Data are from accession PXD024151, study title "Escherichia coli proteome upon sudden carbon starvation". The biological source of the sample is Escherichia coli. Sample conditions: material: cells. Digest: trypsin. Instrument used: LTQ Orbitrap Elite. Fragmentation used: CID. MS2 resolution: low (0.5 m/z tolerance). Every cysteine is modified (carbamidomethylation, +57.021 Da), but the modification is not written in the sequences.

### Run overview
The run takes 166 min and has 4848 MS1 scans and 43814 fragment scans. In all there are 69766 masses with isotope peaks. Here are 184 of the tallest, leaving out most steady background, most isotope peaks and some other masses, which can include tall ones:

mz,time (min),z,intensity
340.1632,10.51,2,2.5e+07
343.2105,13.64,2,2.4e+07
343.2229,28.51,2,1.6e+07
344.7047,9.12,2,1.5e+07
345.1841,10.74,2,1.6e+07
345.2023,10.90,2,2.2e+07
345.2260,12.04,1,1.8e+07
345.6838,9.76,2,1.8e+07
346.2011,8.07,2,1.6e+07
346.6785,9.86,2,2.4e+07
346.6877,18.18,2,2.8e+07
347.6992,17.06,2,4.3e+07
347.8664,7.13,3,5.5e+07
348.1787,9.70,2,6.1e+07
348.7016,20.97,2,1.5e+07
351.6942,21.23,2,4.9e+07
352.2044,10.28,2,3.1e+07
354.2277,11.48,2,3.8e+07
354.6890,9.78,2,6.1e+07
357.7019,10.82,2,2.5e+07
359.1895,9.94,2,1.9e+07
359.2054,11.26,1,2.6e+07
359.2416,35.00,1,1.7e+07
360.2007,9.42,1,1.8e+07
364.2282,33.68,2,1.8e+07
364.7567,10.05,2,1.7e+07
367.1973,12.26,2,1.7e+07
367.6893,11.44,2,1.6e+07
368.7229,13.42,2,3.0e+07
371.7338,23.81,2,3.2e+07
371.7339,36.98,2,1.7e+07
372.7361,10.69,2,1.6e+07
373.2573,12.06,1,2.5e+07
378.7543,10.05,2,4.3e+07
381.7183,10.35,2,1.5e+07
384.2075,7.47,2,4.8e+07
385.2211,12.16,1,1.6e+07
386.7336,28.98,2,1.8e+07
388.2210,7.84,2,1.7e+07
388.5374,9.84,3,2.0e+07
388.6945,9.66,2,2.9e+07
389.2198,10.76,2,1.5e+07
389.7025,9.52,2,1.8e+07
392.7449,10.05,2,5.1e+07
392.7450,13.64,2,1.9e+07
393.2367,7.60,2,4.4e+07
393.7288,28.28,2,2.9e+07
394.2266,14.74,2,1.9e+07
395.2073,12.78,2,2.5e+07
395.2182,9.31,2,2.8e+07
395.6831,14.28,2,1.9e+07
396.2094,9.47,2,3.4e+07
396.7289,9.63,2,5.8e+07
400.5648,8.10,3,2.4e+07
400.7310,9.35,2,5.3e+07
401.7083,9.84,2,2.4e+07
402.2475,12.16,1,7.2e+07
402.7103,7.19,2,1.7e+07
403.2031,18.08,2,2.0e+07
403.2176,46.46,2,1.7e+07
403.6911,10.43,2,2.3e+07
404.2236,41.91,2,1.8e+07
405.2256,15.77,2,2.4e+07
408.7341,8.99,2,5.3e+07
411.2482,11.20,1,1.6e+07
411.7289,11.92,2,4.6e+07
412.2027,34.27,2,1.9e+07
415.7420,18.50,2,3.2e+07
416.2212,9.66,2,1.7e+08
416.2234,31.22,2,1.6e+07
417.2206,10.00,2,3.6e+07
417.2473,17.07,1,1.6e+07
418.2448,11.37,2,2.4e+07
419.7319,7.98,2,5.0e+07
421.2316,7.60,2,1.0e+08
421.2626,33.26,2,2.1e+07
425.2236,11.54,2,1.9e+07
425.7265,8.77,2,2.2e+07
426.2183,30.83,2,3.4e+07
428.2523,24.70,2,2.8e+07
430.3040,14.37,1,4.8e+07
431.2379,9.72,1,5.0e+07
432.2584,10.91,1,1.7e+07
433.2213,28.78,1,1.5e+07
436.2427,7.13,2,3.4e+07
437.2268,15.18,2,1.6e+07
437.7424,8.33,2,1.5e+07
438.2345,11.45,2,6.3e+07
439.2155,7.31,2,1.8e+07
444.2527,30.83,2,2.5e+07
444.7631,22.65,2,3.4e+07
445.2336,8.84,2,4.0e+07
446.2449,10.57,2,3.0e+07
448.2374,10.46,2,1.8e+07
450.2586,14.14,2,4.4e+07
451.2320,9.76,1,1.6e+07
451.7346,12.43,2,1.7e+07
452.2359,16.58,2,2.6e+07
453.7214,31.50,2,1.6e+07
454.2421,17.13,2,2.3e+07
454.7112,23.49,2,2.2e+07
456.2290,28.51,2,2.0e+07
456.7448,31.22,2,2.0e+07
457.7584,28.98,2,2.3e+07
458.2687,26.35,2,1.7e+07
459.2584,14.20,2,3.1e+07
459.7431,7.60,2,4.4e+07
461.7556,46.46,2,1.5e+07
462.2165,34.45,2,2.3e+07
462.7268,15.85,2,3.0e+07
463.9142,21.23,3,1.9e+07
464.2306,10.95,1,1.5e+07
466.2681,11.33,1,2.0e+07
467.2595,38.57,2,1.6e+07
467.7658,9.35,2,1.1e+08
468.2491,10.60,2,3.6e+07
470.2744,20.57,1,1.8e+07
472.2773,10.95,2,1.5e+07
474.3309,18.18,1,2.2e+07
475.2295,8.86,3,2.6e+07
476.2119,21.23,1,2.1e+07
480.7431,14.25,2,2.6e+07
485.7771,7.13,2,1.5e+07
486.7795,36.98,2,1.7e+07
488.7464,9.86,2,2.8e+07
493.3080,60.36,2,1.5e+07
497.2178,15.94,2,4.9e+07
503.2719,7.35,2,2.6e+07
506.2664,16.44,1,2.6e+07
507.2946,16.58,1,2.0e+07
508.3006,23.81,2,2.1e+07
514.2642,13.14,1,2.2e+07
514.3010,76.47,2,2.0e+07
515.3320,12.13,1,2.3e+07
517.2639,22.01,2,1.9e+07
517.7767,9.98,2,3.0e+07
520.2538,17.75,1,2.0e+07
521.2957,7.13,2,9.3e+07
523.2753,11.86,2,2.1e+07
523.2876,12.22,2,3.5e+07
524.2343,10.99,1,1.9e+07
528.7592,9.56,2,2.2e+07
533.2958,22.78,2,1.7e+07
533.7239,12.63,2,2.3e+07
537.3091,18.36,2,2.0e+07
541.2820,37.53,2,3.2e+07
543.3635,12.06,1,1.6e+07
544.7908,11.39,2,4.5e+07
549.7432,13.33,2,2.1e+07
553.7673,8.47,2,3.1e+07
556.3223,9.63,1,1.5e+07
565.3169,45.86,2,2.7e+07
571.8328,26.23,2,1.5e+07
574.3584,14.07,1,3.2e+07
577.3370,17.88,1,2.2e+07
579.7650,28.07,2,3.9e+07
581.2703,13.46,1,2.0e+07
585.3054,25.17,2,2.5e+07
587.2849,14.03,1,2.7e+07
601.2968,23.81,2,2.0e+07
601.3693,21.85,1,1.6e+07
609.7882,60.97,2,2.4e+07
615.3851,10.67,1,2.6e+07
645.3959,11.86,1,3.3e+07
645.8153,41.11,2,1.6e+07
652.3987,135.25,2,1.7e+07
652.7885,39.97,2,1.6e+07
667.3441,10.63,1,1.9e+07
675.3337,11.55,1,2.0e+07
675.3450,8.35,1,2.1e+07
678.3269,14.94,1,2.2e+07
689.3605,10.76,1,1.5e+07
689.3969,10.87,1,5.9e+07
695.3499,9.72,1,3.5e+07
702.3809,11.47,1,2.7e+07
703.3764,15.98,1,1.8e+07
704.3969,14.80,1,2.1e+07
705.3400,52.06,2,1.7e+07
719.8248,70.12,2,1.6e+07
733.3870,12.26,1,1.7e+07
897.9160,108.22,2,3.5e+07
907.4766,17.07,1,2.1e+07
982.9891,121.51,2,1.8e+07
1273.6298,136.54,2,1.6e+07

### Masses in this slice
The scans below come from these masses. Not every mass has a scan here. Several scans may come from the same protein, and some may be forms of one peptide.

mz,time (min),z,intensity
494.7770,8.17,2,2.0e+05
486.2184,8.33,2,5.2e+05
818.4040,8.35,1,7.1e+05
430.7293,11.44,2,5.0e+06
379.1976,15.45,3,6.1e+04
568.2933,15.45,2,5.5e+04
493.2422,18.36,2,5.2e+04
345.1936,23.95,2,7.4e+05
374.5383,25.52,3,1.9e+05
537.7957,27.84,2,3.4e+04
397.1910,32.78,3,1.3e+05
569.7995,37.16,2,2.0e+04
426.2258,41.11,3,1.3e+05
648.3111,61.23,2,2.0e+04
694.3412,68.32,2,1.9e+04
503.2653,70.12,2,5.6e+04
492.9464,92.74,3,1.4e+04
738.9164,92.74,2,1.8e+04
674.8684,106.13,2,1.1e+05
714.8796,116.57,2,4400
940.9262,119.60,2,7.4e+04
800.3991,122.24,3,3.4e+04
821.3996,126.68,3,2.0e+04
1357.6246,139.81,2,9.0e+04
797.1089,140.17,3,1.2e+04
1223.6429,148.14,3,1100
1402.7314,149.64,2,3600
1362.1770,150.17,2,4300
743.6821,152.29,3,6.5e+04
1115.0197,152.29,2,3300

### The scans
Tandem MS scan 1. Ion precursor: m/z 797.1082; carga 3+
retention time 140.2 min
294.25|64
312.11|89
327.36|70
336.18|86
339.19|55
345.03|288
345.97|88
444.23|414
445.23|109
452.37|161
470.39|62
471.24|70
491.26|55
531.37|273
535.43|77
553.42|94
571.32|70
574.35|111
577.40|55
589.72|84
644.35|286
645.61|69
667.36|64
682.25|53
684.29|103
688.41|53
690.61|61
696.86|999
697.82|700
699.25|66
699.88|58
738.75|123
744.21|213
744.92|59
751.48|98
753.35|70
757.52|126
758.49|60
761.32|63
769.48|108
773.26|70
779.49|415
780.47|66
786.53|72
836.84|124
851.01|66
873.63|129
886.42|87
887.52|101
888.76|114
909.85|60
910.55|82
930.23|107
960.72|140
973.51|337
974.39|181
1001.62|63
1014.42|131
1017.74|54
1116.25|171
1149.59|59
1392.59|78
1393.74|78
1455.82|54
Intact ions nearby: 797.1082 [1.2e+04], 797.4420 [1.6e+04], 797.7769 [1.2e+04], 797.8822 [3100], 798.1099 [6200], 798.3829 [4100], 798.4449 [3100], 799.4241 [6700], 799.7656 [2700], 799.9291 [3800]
Peaks accounted for:
345.03 → y3
444.23 → y4
531.37 → y5
644.35 → y6
757.52 → y7
886.42 → y8
973.51 → y9
1455.82 → y13
836.84 → y15^2
909.85 → y16^2
960.72 → y17^2
1116.25 → y20^2
571.32 → b6
873.63 → b16^2
930.23 → b17^2
339.19 → b4-H2O
699.88 → b13-H2O^2
445.23 → y4 13C
758.49 → y7 13C
974.39 → y9 13C
Peptide: ASPTLTFTDINRVSELLSVPTK
Estimated confidence: confident
From: Lipid A 1-diphosphate synthase (lpxT, P76445)

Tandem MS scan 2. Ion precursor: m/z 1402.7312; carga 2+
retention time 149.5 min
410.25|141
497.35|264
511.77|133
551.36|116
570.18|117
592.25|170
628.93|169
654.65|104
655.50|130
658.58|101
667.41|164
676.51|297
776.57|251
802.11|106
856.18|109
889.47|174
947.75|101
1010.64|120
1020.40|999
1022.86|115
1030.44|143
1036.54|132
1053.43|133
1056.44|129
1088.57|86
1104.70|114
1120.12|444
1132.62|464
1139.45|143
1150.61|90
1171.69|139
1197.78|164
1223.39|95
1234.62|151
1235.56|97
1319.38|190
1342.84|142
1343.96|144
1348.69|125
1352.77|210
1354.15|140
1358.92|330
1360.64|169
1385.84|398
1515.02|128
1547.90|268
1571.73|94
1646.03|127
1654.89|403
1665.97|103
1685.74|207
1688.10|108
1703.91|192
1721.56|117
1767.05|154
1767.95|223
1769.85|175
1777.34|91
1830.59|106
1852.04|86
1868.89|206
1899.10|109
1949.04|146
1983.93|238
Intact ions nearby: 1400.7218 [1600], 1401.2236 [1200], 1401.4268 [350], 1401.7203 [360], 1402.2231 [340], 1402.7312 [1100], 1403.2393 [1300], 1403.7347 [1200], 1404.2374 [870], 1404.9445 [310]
Peaks accounted for:
776.57 → y7
889.47 → y8
1020.40 → y9
1234.62 → y11
1654.89 → y14
1868.89 → y16
497.35 → b5
1150.61 → b11
1685.74 → b15
1132.62 → b11-H2O
1767.05 → b16-H2O
1899.10 → b17-NH3
1767.95 → y15 or b16-NH3
1235.56 → y11 13C
Peptide: NVLGLTLPQTLEQYDVMLTQDDAVK
Estimated confidence: fairly confident
From: Dihydroxy-acid dehydratase (ilvD, Q8XAV1)

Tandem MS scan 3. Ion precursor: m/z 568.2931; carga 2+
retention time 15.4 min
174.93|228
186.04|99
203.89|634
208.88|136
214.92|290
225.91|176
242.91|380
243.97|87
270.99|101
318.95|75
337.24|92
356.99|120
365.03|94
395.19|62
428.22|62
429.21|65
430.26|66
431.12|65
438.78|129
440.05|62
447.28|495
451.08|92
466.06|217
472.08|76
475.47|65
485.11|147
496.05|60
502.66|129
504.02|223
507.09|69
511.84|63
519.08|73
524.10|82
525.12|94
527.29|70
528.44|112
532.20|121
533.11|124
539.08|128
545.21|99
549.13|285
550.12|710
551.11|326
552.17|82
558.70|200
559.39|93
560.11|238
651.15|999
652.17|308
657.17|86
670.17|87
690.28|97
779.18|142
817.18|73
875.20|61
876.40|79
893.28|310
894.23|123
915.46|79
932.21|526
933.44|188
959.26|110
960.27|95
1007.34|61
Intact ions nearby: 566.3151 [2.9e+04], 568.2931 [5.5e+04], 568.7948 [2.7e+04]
Peaks accounted for:
203.89 → y2
318.95 → y3
466.06 → y4
651.15 → y6
779.18 → y7
893.28 → y8
447.28 → y8^2
511.84 → y9^2
242.91 → b2
356.99 → b3
485.11 → b4
670.17 → b6
817.18 → b7
932.21 → b8
186.04 → y2-H2O
875.20 → y8-H2O
524.10 → b5-H2O
525.12 → b5-NH3
214.92 → a2
559.39 → parent-H2O^2
652.17 → y6 13C
894.23 → y8 13C
Peptide: LENKGQFDGK
Estimated confidence: confident
From: Bifunctional glutathionylspermidine synthetase/amidase (gss, P0AES0)

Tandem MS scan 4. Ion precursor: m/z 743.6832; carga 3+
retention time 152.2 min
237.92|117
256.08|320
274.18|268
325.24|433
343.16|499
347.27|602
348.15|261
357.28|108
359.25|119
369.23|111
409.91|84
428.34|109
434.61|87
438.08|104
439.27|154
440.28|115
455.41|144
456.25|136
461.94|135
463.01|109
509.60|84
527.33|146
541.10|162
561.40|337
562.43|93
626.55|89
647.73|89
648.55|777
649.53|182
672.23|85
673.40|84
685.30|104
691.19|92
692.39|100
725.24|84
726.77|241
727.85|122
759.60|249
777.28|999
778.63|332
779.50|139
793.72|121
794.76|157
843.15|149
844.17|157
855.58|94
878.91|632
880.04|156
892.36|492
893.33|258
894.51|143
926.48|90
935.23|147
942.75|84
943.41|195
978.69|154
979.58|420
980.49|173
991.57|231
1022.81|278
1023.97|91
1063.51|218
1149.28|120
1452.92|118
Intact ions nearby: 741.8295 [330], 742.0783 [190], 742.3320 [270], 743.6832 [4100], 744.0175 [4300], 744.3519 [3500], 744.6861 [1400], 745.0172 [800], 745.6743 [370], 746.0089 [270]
Peaks accounted for:
347.27 → y3
561.40 → y5
648.55 → y6
777.28 → y7
892.36 → y8
991.57 → y9
793.72 → y15^2
843.15 → y16^2
878.91 → y17^2
935.23 → y18^2
978.69 → y19^2
274.18 → b3
541.10 → b11^2
726.77 → b15^2
256.08 → b3-H2O
343.16 → b4-H2O
527.33 → b6-H2O
562.43 → y5 13C
649.53 → y6 13C
893.33 → y8 13C
Peptide: DASSIAVGEVISAVDESVDATR with a potassium ion in place of a proton (+37.956 Da) (unlocalised)
Estimated confidence: fairly confident
From: HTH-type transcriptional regulator IscR (iscR, P0AGL0)

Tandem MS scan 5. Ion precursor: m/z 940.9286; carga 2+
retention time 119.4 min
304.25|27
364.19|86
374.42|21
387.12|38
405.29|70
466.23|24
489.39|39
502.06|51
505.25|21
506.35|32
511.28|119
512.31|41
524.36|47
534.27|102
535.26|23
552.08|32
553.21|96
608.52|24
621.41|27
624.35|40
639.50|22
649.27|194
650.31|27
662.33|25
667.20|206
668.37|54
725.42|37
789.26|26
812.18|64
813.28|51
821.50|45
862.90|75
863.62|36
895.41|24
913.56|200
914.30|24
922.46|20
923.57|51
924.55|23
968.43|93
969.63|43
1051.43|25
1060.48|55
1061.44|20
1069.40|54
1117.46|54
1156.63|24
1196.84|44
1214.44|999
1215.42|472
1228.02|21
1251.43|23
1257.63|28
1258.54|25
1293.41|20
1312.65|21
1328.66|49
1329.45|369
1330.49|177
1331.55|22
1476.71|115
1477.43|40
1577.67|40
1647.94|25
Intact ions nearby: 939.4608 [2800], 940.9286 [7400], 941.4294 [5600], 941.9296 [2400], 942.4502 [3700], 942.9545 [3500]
Peaks accounted for: none
Peptide: none found

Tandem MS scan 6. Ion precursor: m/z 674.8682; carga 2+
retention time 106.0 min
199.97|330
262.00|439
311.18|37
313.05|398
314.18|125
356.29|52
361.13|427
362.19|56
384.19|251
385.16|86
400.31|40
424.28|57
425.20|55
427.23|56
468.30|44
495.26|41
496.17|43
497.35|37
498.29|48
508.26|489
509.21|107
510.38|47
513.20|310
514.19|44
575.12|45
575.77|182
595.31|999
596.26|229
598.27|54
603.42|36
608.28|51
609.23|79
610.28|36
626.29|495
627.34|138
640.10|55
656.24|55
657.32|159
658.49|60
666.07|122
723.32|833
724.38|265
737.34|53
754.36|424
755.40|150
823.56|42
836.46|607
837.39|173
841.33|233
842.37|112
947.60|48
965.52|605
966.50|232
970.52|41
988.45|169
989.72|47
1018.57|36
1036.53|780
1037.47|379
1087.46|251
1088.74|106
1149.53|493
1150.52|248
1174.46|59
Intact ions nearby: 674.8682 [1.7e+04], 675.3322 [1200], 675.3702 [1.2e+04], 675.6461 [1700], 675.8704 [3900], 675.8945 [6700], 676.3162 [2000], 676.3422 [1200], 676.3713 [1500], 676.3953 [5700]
Peaks accounted for:
262.00 → y2
361.13 → y3
508.26 → y4
595.31 → y5
723.32 → y6
836.46 → y7
965.52 → y8
1036.53 → y9
1149.53 → y10
575.77 → y10^2
199.97 → b2
313.05 → b3
384.19 → b4
513.20 → b5
626.29 → b6
754.36 → b7
841.33 → b8
988.45 → b9
1087.46 → b10
1174.46 → b11
1018.57 → y9-H2O
495.26 → b5-H2O
496.17 → b5-NH3
608.28 → b6-H2O
609.23 → b6-NH3
737.34 → b7-NH3
970.52 → b9-H2O
356.29 → a4
598.27 → a6
666.07 → parent-H2O^2
385.16 → b4 13C
509.21 → y4 13C
514.19 → b5 13C
596.26 → y5 13C
610.28 → b6-NH3 13C
627.34 → b6 13C
724.38 → y6 13C
755.40 → b7 13C
837.39 → y7 13C
842.37 → b8 13C
966.50 → y8 13C
1037.47 → y9 13C
1150.52 → y10 13C
Peptide: AQIAELQSFVSR
Estimated confidence: confident
From: Probable ATP-binding protein YbiT (ybiT, P0A9U5)

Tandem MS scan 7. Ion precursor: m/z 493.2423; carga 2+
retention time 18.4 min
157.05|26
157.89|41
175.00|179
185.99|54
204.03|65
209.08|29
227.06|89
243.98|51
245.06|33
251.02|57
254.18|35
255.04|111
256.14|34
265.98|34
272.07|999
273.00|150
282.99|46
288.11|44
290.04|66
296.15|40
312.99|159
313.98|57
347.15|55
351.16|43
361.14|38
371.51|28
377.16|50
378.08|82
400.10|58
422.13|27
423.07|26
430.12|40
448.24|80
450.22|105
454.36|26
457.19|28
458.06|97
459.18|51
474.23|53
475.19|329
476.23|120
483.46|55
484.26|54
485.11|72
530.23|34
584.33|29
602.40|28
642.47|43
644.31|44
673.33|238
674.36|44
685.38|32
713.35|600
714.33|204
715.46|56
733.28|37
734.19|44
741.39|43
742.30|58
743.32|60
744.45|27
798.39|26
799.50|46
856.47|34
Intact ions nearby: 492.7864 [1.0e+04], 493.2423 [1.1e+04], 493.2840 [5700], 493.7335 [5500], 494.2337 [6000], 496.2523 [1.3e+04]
Peaks accounted for: none
Peptide: no peptide assigned

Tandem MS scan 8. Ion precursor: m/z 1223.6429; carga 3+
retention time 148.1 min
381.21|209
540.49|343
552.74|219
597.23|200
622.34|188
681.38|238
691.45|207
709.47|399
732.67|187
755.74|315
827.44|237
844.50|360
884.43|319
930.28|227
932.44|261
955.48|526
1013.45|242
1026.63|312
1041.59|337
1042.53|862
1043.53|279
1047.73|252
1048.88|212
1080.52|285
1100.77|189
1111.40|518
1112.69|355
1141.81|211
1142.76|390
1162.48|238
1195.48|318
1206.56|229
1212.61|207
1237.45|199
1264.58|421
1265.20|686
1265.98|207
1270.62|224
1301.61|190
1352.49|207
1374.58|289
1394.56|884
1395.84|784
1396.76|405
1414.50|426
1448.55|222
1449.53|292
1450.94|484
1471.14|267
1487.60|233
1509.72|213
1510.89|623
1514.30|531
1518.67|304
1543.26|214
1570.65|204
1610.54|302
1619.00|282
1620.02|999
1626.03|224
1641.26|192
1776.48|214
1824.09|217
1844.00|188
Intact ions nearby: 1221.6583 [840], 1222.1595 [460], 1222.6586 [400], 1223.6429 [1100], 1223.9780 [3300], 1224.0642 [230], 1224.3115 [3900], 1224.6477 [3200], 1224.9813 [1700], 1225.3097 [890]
Peaks accounted for:
884.43 → y8
955.48 → y9
1026.63 → y10
1394.56 → y14
1509.72 → y15
1013.45 → y20^2
1111.40 → y22^2
1264.58 → y25^2
1570.65 → y31^2
1619.00 → y32^2
1042.53 → b10
1080.52 → b21^2
1487.60 → b30^2
1043.53 → b10 13C
Peptide: AFITPLSLQAVSGYPVSDSLLDPAAEAAMGHIELGK
Estimated confidence: fairly confident
From: Coenzyme A biosynthesis bifunctional protein CoaBC (coaBC, P0ABQ0)

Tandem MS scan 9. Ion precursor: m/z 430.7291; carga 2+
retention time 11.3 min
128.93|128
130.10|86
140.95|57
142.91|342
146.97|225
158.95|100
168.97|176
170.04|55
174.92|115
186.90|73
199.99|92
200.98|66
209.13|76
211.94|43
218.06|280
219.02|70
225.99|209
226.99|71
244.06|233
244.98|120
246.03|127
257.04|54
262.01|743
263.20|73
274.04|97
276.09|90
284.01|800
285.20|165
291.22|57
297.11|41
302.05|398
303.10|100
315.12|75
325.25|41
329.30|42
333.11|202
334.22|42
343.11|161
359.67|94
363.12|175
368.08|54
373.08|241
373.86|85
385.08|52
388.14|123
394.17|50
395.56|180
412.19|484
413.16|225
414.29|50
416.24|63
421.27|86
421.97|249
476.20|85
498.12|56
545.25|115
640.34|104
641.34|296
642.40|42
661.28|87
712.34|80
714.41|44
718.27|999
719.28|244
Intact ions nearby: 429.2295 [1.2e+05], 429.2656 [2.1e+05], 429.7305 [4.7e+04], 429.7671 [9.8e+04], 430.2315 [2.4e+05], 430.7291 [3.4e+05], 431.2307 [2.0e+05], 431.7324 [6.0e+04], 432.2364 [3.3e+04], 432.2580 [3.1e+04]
Peaks accounted for:
146.97 → y1
276.09 → y2
363.12 → y3
476.20 → y4
661.28 → y6
718.27 → y7
359.67 → y7^2
142.91 → b2
199.99 → b3
257.04 → b4
385.08 → b5
498.12 → b6
714.41 → b8
128.93 → y1-H2O
368.08 → b5-NH3
719.28 → y7 13C
Peptide: AAGGQLSEK
Estimated confidence: confident
From: NAD-dependent malic enzyme (maeA, P26616)

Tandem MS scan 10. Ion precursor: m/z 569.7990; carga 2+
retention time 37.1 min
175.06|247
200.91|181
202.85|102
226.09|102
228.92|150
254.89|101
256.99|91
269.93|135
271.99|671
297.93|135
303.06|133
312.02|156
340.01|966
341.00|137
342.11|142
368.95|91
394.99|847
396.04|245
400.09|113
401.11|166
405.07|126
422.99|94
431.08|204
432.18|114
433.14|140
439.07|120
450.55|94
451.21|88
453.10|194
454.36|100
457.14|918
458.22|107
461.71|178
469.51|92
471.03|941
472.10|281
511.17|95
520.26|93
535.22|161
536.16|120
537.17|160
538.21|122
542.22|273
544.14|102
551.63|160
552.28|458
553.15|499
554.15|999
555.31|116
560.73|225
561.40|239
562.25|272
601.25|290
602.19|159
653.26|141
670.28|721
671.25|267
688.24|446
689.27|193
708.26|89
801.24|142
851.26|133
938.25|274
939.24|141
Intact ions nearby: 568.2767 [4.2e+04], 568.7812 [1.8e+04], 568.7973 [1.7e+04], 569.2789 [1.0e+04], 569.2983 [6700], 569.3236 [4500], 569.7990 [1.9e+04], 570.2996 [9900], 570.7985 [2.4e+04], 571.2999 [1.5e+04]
Peaks accounted for:
175.06 → y1
303.06 → y2
431.08 → y3
544.14 → y4
601.25 → y5
688.24 → y6
851.26 → y7
938.25 → y8
200.91 → b2
451.21 → b4
708.26 → b7
269.93 → b3-H2O
433.14 → b4-H2O
520.26 → y9^2 or b5-H2O
560.73 → parent-H2O^2
689.27 → y6 13C
939.24 → y8 13C
Peptide: VTSYSGLQQR
Estimated confidence: confident
From: RecBCD enzyme subunit RecB (recB, P08394)

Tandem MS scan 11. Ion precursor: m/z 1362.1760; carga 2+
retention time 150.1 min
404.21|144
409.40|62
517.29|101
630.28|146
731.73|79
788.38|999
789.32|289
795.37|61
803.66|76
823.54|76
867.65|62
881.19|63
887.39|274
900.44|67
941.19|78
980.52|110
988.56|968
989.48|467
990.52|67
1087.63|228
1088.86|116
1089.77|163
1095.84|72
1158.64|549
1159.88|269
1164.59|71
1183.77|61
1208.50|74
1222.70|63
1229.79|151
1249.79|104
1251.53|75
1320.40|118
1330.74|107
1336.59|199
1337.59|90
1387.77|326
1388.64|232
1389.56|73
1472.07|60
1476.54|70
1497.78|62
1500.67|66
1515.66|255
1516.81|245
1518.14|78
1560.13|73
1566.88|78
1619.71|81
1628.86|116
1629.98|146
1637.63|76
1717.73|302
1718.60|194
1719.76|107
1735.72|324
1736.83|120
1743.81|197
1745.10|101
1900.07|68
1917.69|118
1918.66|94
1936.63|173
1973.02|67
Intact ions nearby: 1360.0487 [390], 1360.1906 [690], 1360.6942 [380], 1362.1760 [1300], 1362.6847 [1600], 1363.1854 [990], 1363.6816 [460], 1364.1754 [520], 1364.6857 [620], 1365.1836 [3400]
Peaks accounted for:
404.21 → y4
517.29 → y5
630.28 → y6
788.38 → y8
887.39 → y9
988.56 → y10
1087.63 → y11
1158.64 → y12
1229.79 → y13
1330.74 → y14
1387.77 → y15
1628.86 → y17
1743.81 → y18
1973.02 → y20
980.52 → b8
1208.50 → b10
1336.59 → b11
1735.72 → b16
1497.78 → y16-H2O
1476.54 → b13-H2O
1619.71 → b15-NH3
1717.73 → b16-H2O
789.32 → y8 13C
989.48 → y10 13C
1337.59 → b11 13C
1388.64 → y15 13C
1629.98 → y17 13C
1718.60 → b16-H2O 13C
1736.83 → b16 13C
Peptide: NEICSFNDDIQGTAAVTVGTLIAASR
Estimated confidence: confident
From: NAD-dependent malic enzyme (maeA, P26616)

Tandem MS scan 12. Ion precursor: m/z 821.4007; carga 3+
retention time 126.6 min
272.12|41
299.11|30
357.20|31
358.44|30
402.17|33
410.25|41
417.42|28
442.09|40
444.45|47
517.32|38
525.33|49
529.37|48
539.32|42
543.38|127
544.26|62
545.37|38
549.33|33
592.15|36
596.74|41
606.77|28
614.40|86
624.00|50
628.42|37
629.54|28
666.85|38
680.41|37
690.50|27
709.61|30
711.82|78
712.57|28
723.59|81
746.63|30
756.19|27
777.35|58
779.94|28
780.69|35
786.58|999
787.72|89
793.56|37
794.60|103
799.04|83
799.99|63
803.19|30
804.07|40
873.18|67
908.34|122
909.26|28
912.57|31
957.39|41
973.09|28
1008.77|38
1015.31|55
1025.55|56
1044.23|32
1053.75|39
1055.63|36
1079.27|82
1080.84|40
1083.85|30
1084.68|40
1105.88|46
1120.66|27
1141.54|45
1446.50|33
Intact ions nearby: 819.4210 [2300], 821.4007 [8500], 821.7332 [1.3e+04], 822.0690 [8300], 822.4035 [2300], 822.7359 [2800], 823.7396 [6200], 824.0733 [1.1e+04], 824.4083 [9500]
Peaks accounted for: none
Peptide: unidentified

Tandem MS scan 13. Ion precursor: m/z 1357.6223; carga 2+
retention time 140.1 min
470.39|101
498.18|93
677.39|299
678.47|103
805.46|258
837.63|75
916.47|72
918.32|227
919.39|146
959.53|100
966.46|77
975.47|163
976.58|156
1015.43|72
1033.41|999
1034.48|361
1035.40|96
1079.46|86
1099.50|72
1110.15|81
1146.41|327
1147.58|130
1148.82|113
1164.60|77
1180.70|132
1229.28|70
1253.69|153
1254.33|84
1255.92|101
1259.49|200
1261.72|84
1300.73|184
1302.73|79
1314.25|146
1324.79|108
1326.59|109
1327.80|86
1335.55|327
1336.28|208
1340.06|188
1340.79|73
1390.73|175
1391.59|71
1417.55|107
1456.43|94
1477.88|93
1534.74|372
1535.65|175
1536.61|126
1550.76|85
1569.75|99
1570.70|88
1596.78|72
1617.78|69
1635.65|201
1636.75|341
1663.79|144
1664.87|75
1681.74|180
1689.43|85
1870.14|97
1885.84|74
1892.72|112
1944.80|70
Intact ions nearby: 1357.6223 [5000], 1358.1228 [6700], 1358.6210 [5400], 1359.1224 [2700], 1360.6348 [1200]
Peaks accounted for:
677.39 → y6
805.46 → y7
918.32 → y8
1033.41 → y9
1146.41 → y10
1259.49 → y11
1390.73 → y12
1477.88 → y13
1534.74 → y14
1635.65 → y15
966.46 → b8
1079.46 → b9
1180.70 → b10
1681.74 → b15
1015.43 → y9-H2O
1617.78 → y15-H2O
1550.76 → b14-H2O
1663.79 → b15-H2O
1892.72 → b17-NH3
678.47 → y6 13C
919.39 → y8 13C
1034.48 → y9 13C
1147.58 → y10 13C
1391.59 → y12 13C
1535.65 → y14 13C
Peptide: AFYDPENELTGSMLIDLQSGNEDR
Estimated confidence: confident
From: Ribosomal protein S12 methylthiotransferase accessory factor YcaO (ycaO, P75838)

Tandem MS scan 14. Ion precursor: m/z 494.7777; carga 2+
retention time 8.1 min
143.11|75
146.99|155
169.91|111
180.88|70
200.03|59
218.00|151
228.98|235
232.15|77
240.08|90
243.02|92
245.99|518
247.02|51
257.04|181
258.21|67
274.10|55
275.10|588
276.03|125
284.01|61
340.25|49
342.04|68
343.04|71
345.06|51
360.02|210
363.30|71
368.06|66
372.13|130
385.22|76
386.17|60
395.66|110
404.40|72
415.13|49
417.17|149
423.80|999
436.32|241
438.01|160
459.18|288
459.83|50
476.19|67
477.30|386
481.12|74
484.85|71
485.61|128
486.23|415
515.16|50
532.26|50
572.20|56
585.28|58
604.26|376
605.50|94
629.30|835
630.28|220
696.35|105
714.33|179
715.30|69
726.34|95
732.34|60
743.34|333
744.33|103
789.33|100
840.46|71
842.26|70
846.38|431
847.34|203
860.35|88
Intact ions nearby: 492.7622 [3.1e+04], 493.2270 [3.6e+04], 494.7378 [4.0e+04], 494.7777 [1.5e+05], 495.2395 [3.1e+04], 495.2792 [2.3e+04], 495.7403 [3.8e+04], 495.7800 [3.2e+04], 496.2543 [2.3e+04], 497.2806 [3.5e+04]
Relative to scan 9, this peptide measures about 128.10 Da heavier. Recurring here: scan 9's b2, b3, b4, b5 and y1. Shifted by that mass, divided by the ion's charge: that scan's b8 to 842.26 (b9 here), y4 to 604.26 (y5 here), y6 to 789.33 (y7 here), y7 to 846.38 (y8 here), y7^2 to 423.80 (y8^2 here).
Peaks accounted for:
146.99 → y1
275.10 → y2
604.26 → y5
732.34 → y6
789.33 → y7
395.66 → y7^2
846.38 → y8
423.80 → y8^2
459.18 → y9^2
143.11 → b2
200.03 → b3
257.04 → b4
385.22 → b5
585.28 → b7
842.26 → b9
368.06 → b5-NH3
481.12 → b6-NH3
228.98 → a4
714.33 → b8 or y6-H2O
485.61 → parent-H2O^2
847.34 → y8 13C
Peptide: AAGGQLSEKK
Estimated confidence: confident
From: NAD-dependent malic enzyme (maeA, P26616)

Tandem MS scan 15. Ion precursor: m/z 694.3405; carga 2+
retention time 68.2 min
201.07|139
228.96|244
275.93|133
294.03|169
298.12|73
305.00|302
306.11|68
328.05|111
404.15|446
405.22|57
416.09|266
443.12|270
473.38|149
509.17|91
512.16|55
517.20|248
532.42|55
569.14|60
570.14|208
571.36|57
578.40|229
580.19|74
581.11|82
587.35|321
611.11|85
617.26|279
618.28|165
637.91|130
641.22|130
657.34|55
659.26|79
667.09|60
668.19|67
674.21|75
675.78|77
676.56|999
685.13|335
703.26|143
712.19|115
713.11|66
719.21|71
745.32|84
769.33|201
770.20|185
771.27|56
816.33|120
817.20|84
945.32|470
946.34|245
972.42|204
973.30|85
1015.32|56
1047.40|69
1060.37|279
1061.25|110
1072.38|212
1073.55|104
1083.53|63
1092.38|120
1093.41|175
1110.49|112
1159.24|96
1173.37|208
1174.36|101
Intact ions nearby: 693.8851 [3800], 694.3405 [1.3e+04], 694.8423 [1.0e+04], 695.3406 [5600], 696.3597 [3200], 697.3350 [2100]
Peaks accounted for:
416.09 → y4
945.32 → y9
473.38 → y9^2
1060.37 → y10
580.19 → y11^2
228.96 → b2
328.05 → b3
443.12 → b4
611.11 → b6
712.19 → b7
972.42 → b9
659.26 → y6-NH3
201.07 → a2
512.16 → a5
685.13 → parent-H2O^2
713.11 → b7 13C
946.34 → y9 13C
973.30 → b9 13C
1061.25 → y10 13C
Peptide: DIVDPATPYPGDK
Estimated confidence: fairly confident
From: Transcription antitermination protein RfaH (rfaH, P0AFW1)

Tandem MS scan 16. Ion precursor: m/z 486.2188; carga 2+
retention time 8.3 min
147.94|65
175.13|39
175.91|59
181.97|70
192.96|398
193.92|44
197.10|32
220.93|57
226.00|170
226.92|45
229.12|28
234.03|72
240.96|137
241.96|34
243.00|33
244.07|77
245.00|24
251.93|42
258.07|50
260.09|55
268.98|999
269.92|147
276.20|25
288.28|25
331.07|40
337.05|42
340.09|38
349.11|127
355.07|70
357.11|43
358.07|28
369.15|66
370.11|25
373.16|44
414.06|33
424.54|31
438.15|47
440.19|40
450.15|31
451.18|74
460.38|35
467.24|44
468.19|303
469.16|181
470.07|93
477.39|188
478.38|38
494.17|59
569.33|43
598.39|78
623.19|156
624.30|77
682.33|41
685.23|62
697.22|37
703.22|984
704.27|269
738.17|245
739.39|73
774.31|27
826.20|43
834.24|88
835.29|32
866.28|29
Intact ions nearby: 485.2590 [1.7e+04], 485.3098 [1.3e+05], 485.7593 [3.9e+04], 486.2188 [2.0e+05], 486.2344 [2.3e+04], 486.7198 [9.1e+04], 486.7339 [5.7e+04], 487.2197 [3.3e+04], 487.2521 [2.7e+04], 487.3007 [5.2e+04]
Peaks accounted for:
234.03 → y2
349.11 → y3
703.22 → y6
834.24 → y7
268.98 → b2
494.17 → b4
623.19 → b5
738.17 → b6
866.28 → b7
331.07 → y3-H2O
685.23 → y6-H2O
240.96 → a2
477.39 → parent-H2O^2
624.30 → b5 13C
704.27 → y6 13C
835.29 → y7 13C
Peptide: HMPQEDKS
Estimated confidence: confident
From: Inner membrane-spanning protein YciB (yciB, P0A711)

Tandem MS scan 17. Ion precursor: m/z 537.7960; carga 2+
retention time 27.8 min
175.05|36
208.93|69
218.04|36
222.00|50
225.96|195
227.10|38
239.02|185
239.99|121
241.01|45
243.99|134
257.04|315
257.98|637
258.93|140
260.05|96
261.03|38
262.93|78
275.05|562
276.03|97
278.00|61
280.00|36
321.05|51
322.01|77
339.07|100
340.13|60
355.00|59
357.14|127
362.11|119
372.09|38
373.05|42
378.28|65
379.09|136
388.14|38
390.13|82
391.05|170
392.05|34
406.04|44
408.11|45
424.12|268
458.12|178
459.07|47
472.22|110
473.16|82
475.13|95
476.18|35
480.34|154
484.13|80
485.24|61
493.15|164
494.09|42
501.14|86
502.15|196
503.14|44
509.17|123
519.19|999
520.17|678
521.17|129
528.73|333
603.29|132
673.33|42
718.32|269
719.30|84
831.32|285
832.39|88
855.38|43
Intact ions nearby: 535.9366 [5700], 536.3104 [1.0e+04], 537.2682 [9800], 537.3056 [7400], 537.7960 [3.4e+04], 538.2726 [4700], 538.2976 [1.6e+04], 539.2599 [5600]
Peaks accounted for:
275.05 → y2
362.11 → y3
475.13 → y4
603.29 → y5
718.32 → y6
831.32 → y7
480.34 → y8^2
243.99 → b2
357.14 → b3
472.22 → b4
257.04 → y2-H2O
225.96 → b2-H2O
339.07 → b3-H2O
528.73 → parent-H2O^2
476.18 → y4 13C
719.30 → y6 13C
832.39 → y7 13C
Peptide: DKLDQLSQK
Estimated confidence: confident
From: Uncharacterized serine protease YdgD (ydgD, P76176)

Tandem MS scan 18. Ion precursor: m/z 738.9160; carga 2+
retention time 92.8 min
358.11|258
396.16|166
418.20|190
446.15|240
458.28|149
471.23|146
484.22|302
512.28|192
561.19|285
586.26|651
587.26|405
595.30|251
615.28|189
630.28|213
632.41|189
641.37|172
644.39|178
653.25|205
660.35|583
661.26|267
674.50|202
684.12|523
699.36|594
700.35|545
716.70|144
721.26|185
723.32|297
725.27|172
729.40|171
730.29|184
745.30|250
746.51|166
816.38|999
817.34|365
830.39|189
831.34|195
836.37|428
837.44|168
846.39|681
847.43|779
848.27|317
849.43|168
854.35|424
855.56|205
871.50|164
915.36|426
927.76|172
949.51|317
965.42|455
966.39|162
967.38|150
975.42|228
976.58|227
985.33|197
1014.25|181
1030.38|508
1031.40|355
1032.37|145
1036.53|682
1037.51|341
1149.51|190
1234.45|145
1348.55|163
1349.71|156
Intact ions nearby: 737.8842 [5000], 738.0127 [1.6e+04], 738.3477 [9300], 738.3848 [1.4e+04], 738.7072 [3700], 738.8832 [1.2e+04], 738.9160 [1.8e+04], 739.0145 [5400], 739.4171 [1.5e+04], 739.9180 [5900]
Compared with scan 6, the neutral mass is about 128.10 Da heavier. The peaks in common include that scan's y5, y6, y7, y8, y9 and y10. Shifted by that mass: that scan's b4 to 512.28 (b5 here), b5 to 641.37 (b6 here).
Peaks accounted for:
595.30 → y5
723.32 → y6
836.37 → y7
965.42 → y8
1036.53 → y9
1149.51 → y10
1348.55 → y12
512.28 → b5
641.37 → b6
484.22 → a5
837.44 → y7 13C
966.39 → y8 13C
1037.51 → y9 13C
1349.71 → y12 13C
Peptide: KAQIAELQSFVSR
Estimated confidence: fairly confident
From: Probable ATP-binding protein YbiT (ybiT, P0A9U5)

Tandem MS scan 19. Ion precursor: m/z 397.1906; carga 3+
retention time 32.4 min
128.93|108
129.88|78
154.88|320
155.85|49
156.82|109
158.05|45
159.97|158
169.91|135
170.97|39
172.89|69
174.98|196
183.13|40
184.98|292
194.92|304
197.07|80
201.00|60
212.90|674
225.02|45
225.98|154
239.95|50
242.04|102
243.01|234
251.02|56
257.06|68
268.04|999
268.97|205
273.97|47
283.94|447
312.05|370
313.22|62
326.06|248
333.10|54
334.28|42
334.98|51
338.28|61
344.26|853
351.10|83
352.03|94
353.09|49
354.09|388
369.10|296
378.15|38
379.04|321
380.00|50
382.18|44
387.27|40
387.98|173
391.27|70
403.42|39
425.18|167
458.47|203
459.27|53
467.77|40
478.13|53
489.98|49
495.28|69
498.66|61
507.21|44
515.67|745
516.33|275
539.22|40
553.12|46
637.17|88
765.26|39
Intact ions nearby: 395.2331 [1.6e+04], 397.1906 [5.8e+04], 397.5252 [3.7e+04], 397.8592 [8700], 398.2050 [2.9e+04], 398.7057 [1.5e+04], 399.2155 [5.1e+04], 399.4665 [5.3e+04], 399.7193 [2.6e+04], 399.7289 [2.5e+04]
Peaks accounted for:
174.98 → y1
312.05 → y2
425.18 → y3
553.12 → y4
515.67 → y8^2
344.26 → y8^3
159.97 → b1
257.06 → b2
637.17 → b5
765.26 → b6
Peptide: [+27.9949]-MPQHDQLHR
Estimated confidence: fairly confident
From: 33 kDa chaperonin (hslO, P0A6Y7)

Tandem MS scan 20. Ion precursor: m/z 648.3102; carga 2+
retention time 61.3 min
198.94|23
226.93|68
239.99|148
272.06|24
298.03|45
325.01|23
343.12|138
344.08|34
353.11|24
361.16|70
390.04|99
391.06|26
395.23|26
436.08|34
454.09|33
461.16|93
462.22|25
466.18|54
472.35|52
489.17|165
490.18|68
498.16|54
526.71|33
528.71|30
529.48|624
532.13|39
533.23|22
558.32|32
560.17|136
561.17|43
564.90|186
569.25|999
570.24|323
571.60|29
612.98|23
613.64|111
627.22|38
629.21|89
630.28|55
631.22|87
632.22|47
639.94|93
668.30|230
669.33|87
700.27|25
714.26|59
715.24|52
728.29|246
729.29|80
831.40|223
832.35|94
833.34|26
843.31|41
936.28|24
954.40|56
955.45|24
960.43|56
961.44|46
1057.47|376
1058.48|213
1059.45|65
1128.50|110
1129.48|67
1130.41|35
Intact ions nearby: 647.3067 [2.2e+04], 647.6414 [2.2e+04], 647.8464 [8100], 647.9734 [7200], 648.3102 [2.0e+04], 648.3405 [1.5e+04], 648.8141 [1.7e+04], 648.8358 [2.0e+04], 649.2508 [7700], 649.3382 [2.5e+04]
Peaks accounted for:
361.16 → y2
498.16 → y3
627.22 → y4
714.26 → y5
472.35 → y7^2
528.71 → y8^2
239.99 → b2
353.11 → b3
454.09 → b4
343.12 → y2-H2O
436.08 → b4-H2O
325.01 → a3
Peptide: [-17.0265]-QQITQSEHWR
Estimated confidence: fairly confident
From: DNA recombination protein RmuC (rmuC, P0AG72)

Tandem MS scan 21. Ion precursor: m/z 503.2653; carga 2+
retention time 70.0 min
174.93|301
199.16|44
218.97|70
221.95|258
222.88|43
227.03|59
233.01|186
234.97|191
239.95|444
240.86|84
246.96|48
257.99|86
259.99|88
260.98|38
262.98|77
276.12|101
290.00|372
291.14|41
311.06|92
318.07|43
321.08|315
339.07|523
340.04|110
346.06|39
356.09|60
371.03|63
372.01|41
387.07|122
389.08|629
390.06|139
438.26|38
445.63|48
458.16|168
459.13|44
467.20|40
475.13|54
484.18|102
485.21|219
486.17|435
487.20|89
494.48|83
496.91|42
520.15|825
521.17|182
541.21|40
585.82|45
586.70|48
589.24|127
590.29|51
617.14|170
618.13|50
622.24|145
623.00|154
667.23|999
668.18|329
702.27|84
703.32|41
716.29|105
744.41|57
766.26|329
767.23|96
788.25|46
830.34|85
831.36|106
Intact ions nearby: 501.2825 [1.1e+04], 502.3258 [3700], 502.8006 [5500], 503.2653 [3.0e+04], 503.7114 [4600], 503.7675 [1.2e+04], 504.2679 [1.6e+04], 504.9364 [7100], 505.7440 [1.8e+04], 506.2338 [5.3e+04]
Peaks accounted for:
174.93 → y1
290.00 → y2
389.08 → y3
520.15 → y4
667.23 → y5
766.26 → y6
239.95 → b2
339.07 → b3
486.17 → b4
617.14 → b5
716.29 → b6
831.36 → b7
371.03 → y3-H2O
221.95 → b2-H2O
321.08 → b3-H2O
311.06 → a3
458.16 → a4
589.24 → a5
390.06 → y3 13C
487.20 → b4 13C
521.17 → y4 13C
618.13 → b5 13C
668.18 → y5 13C
767.23 → y6 13C
Peptide: [-17.0265]-QKVFMVDR
Estimated confidence: confident
From: NAD-dependent malic enzyme (maeA, P26616)

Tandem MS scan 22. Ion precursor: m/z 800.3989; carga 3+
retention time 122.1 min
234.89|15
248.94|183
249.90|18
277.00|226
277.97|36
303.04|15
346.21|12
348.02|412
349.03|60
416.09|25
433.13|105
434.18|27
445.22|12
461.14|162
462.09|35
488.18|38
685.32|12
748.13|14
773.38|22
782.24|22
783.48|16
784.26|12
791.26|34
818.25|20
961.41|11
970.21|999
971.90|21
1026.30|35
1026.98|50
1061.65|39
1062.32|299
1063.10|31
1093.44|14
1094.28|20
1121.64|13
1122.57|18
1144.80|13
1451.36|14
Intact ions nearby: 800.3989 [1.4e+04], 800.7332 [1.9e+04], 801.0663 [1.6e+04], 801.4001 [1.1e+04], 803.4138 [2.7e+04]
Peaks accounted for:
488.18 → y4
773.38 → y7
791.26 → y14^2
970.21 → y17^2
1026.98 → y18^2
1062.32 → y19^2
277.00 → b2
348.02 → b3
461.14 → b4
818.25 → b7
782.24 → y14-H2O^2
248.94 → a2
433.13 → a4
462.09 → b4 13C
Peptide: IYALPEMSEEDGYKVADLEVK
Estimated confidence: fairly confident
From: Probable ATP-binding protein YbiT (ybiT, P0A9U5)

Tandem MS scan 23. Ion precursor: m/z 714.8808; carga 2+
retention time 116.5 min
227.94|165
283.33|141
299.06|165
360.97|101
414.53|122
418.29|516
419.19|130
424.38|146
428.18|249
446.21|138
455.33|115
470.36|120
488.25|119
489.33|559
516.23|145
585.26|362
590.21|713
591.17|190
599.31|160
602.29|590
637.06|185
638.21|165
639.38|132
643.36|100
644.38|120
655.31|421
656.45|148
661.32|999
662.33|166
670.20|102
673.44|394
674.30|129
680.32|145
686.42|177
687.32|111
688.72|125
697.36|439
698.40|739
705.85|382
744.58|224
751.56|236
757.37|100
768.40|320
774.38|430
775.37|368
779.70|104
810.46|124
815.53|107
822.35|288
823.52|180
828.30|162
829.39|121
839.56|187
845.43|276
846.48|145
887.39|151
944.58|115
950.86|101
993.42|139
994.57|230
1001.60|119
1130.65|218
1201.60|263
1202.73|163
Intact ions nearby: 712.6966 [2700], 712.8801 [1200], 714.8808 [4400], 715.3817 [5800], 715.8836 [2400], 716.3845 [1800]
Peaks accounted for:
418.29 → y4
489.33 → y5
590.21 → y6
661.32 → y7
774.38 → y8
887.39 → y9
1001.60 → y10
1130.65 → y11
1201.60 → y12
299.06 → b3
428.18 → b4
655.31 → b6
768.40 → b7
839.56 → b8
757.37 → y8-NH3
822.35 → b8-NH3
994.57 → b10-NH3
705.85 → parent-H2O^2
419.19 → y4 13C
591.17 → y6 13C
656.45 → b6 13C
662.33 → y7 13C
823.52 → b8-NH3 13C
1202.73 → y12 13C
Peptide: NIAENLLATAGGER
Estimated confidence: confident
From: RecBCD enzyme subunit RecB (recB, P08394)

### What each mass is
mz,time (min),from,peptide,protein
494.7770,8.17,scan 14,AAGGQLSEKK,maeA
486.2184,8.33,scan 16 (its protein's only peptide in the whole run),HMPQEDKS,yciB (rests on one peptide)
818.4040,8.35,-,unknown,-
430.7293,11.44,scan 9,AAGGQLSEK,maeA
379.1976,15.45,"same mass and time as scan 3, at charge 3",LENKGQFDGK,gss
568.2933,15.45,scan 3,LENKGQFDGK,gss
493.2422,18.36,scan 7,unknown,-
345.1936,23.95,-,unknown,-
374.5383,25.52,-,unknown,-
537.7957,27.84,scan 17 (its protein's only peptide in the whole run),DKLDQLSQK,ydgD (rests on one peptide)
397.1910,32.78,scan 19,[+27.9949]-MPQHDQLHR,hslO
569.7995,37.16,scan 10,VTSYSGLQQR,recB
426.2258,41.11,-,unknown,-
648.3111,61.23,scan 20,[-17.0265]-QQITQSEHWR,rmuC
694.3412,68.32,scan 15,DIVDPATPYPGDK,rfaH
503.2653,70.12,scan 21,[-17.0265]-QKVFMVDR,maeA
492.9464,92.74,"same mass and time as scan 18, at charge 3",KAQIAELQSFVSR,ybiT
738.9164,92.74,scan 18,KAQIAELQSFVSR,ybiT
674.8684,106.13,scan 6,AQIAELQSFVSR,ybiT
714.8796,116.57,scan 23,NIAENLLATAGGER,recB
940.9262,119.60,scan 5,unknown,-
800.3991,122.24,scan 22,IYALPEMSEEDGYKVADLEVK,ybiT
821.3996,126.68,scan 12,unknown,-
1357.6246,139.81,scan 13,AFYDPENELTGSMLIDLQSGNEDR,ycaO
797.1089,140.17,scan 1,ASPTLTFTDINRVSELLSVPTK,lpxT
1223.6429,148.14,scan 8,AFITPLSLQAVSGYPVSDSLLDPAAEAAMGHIELGK,coaBC
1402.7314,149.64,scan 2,NVLGLTLPQTLEQYDVMLTQDDAVK,ilvD
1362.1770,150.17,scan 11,NEICSFNDDIQGTAAVTVGTLIAASR,maeA
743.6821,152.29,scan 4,DASSIAVGEVISAVDESVDATR with a potassium ion in place of a proton (+37.956 Da); the site is not settled,iscR
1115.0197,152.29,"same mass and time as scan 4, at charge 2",DASSIAVGEVISAVDESVDATR with a potassium ion in place of a proton (+37.956 Da) (unlocalised),iscR

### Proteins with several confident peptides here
- Scans 6, 18 and 22: 3 peptides of Probable ATP-binding protein YbiT (ybiT, P0A9U5). These scans cover residues 102-122 and 259-271 of its 530 residues.
- Scans 9, 11, 14 and 21: 4 peptides of NAD-dependent malic enzyme (maeA, P26616). These scans cover residues 262-297 and 330-337 of its 565 residues.
- Scans 10 and 23: 2 peptides of RecBCD enzyme subunit RecB (recB, P08394). These scans cover residues 669-682 and 903-912 of its 1180 residues.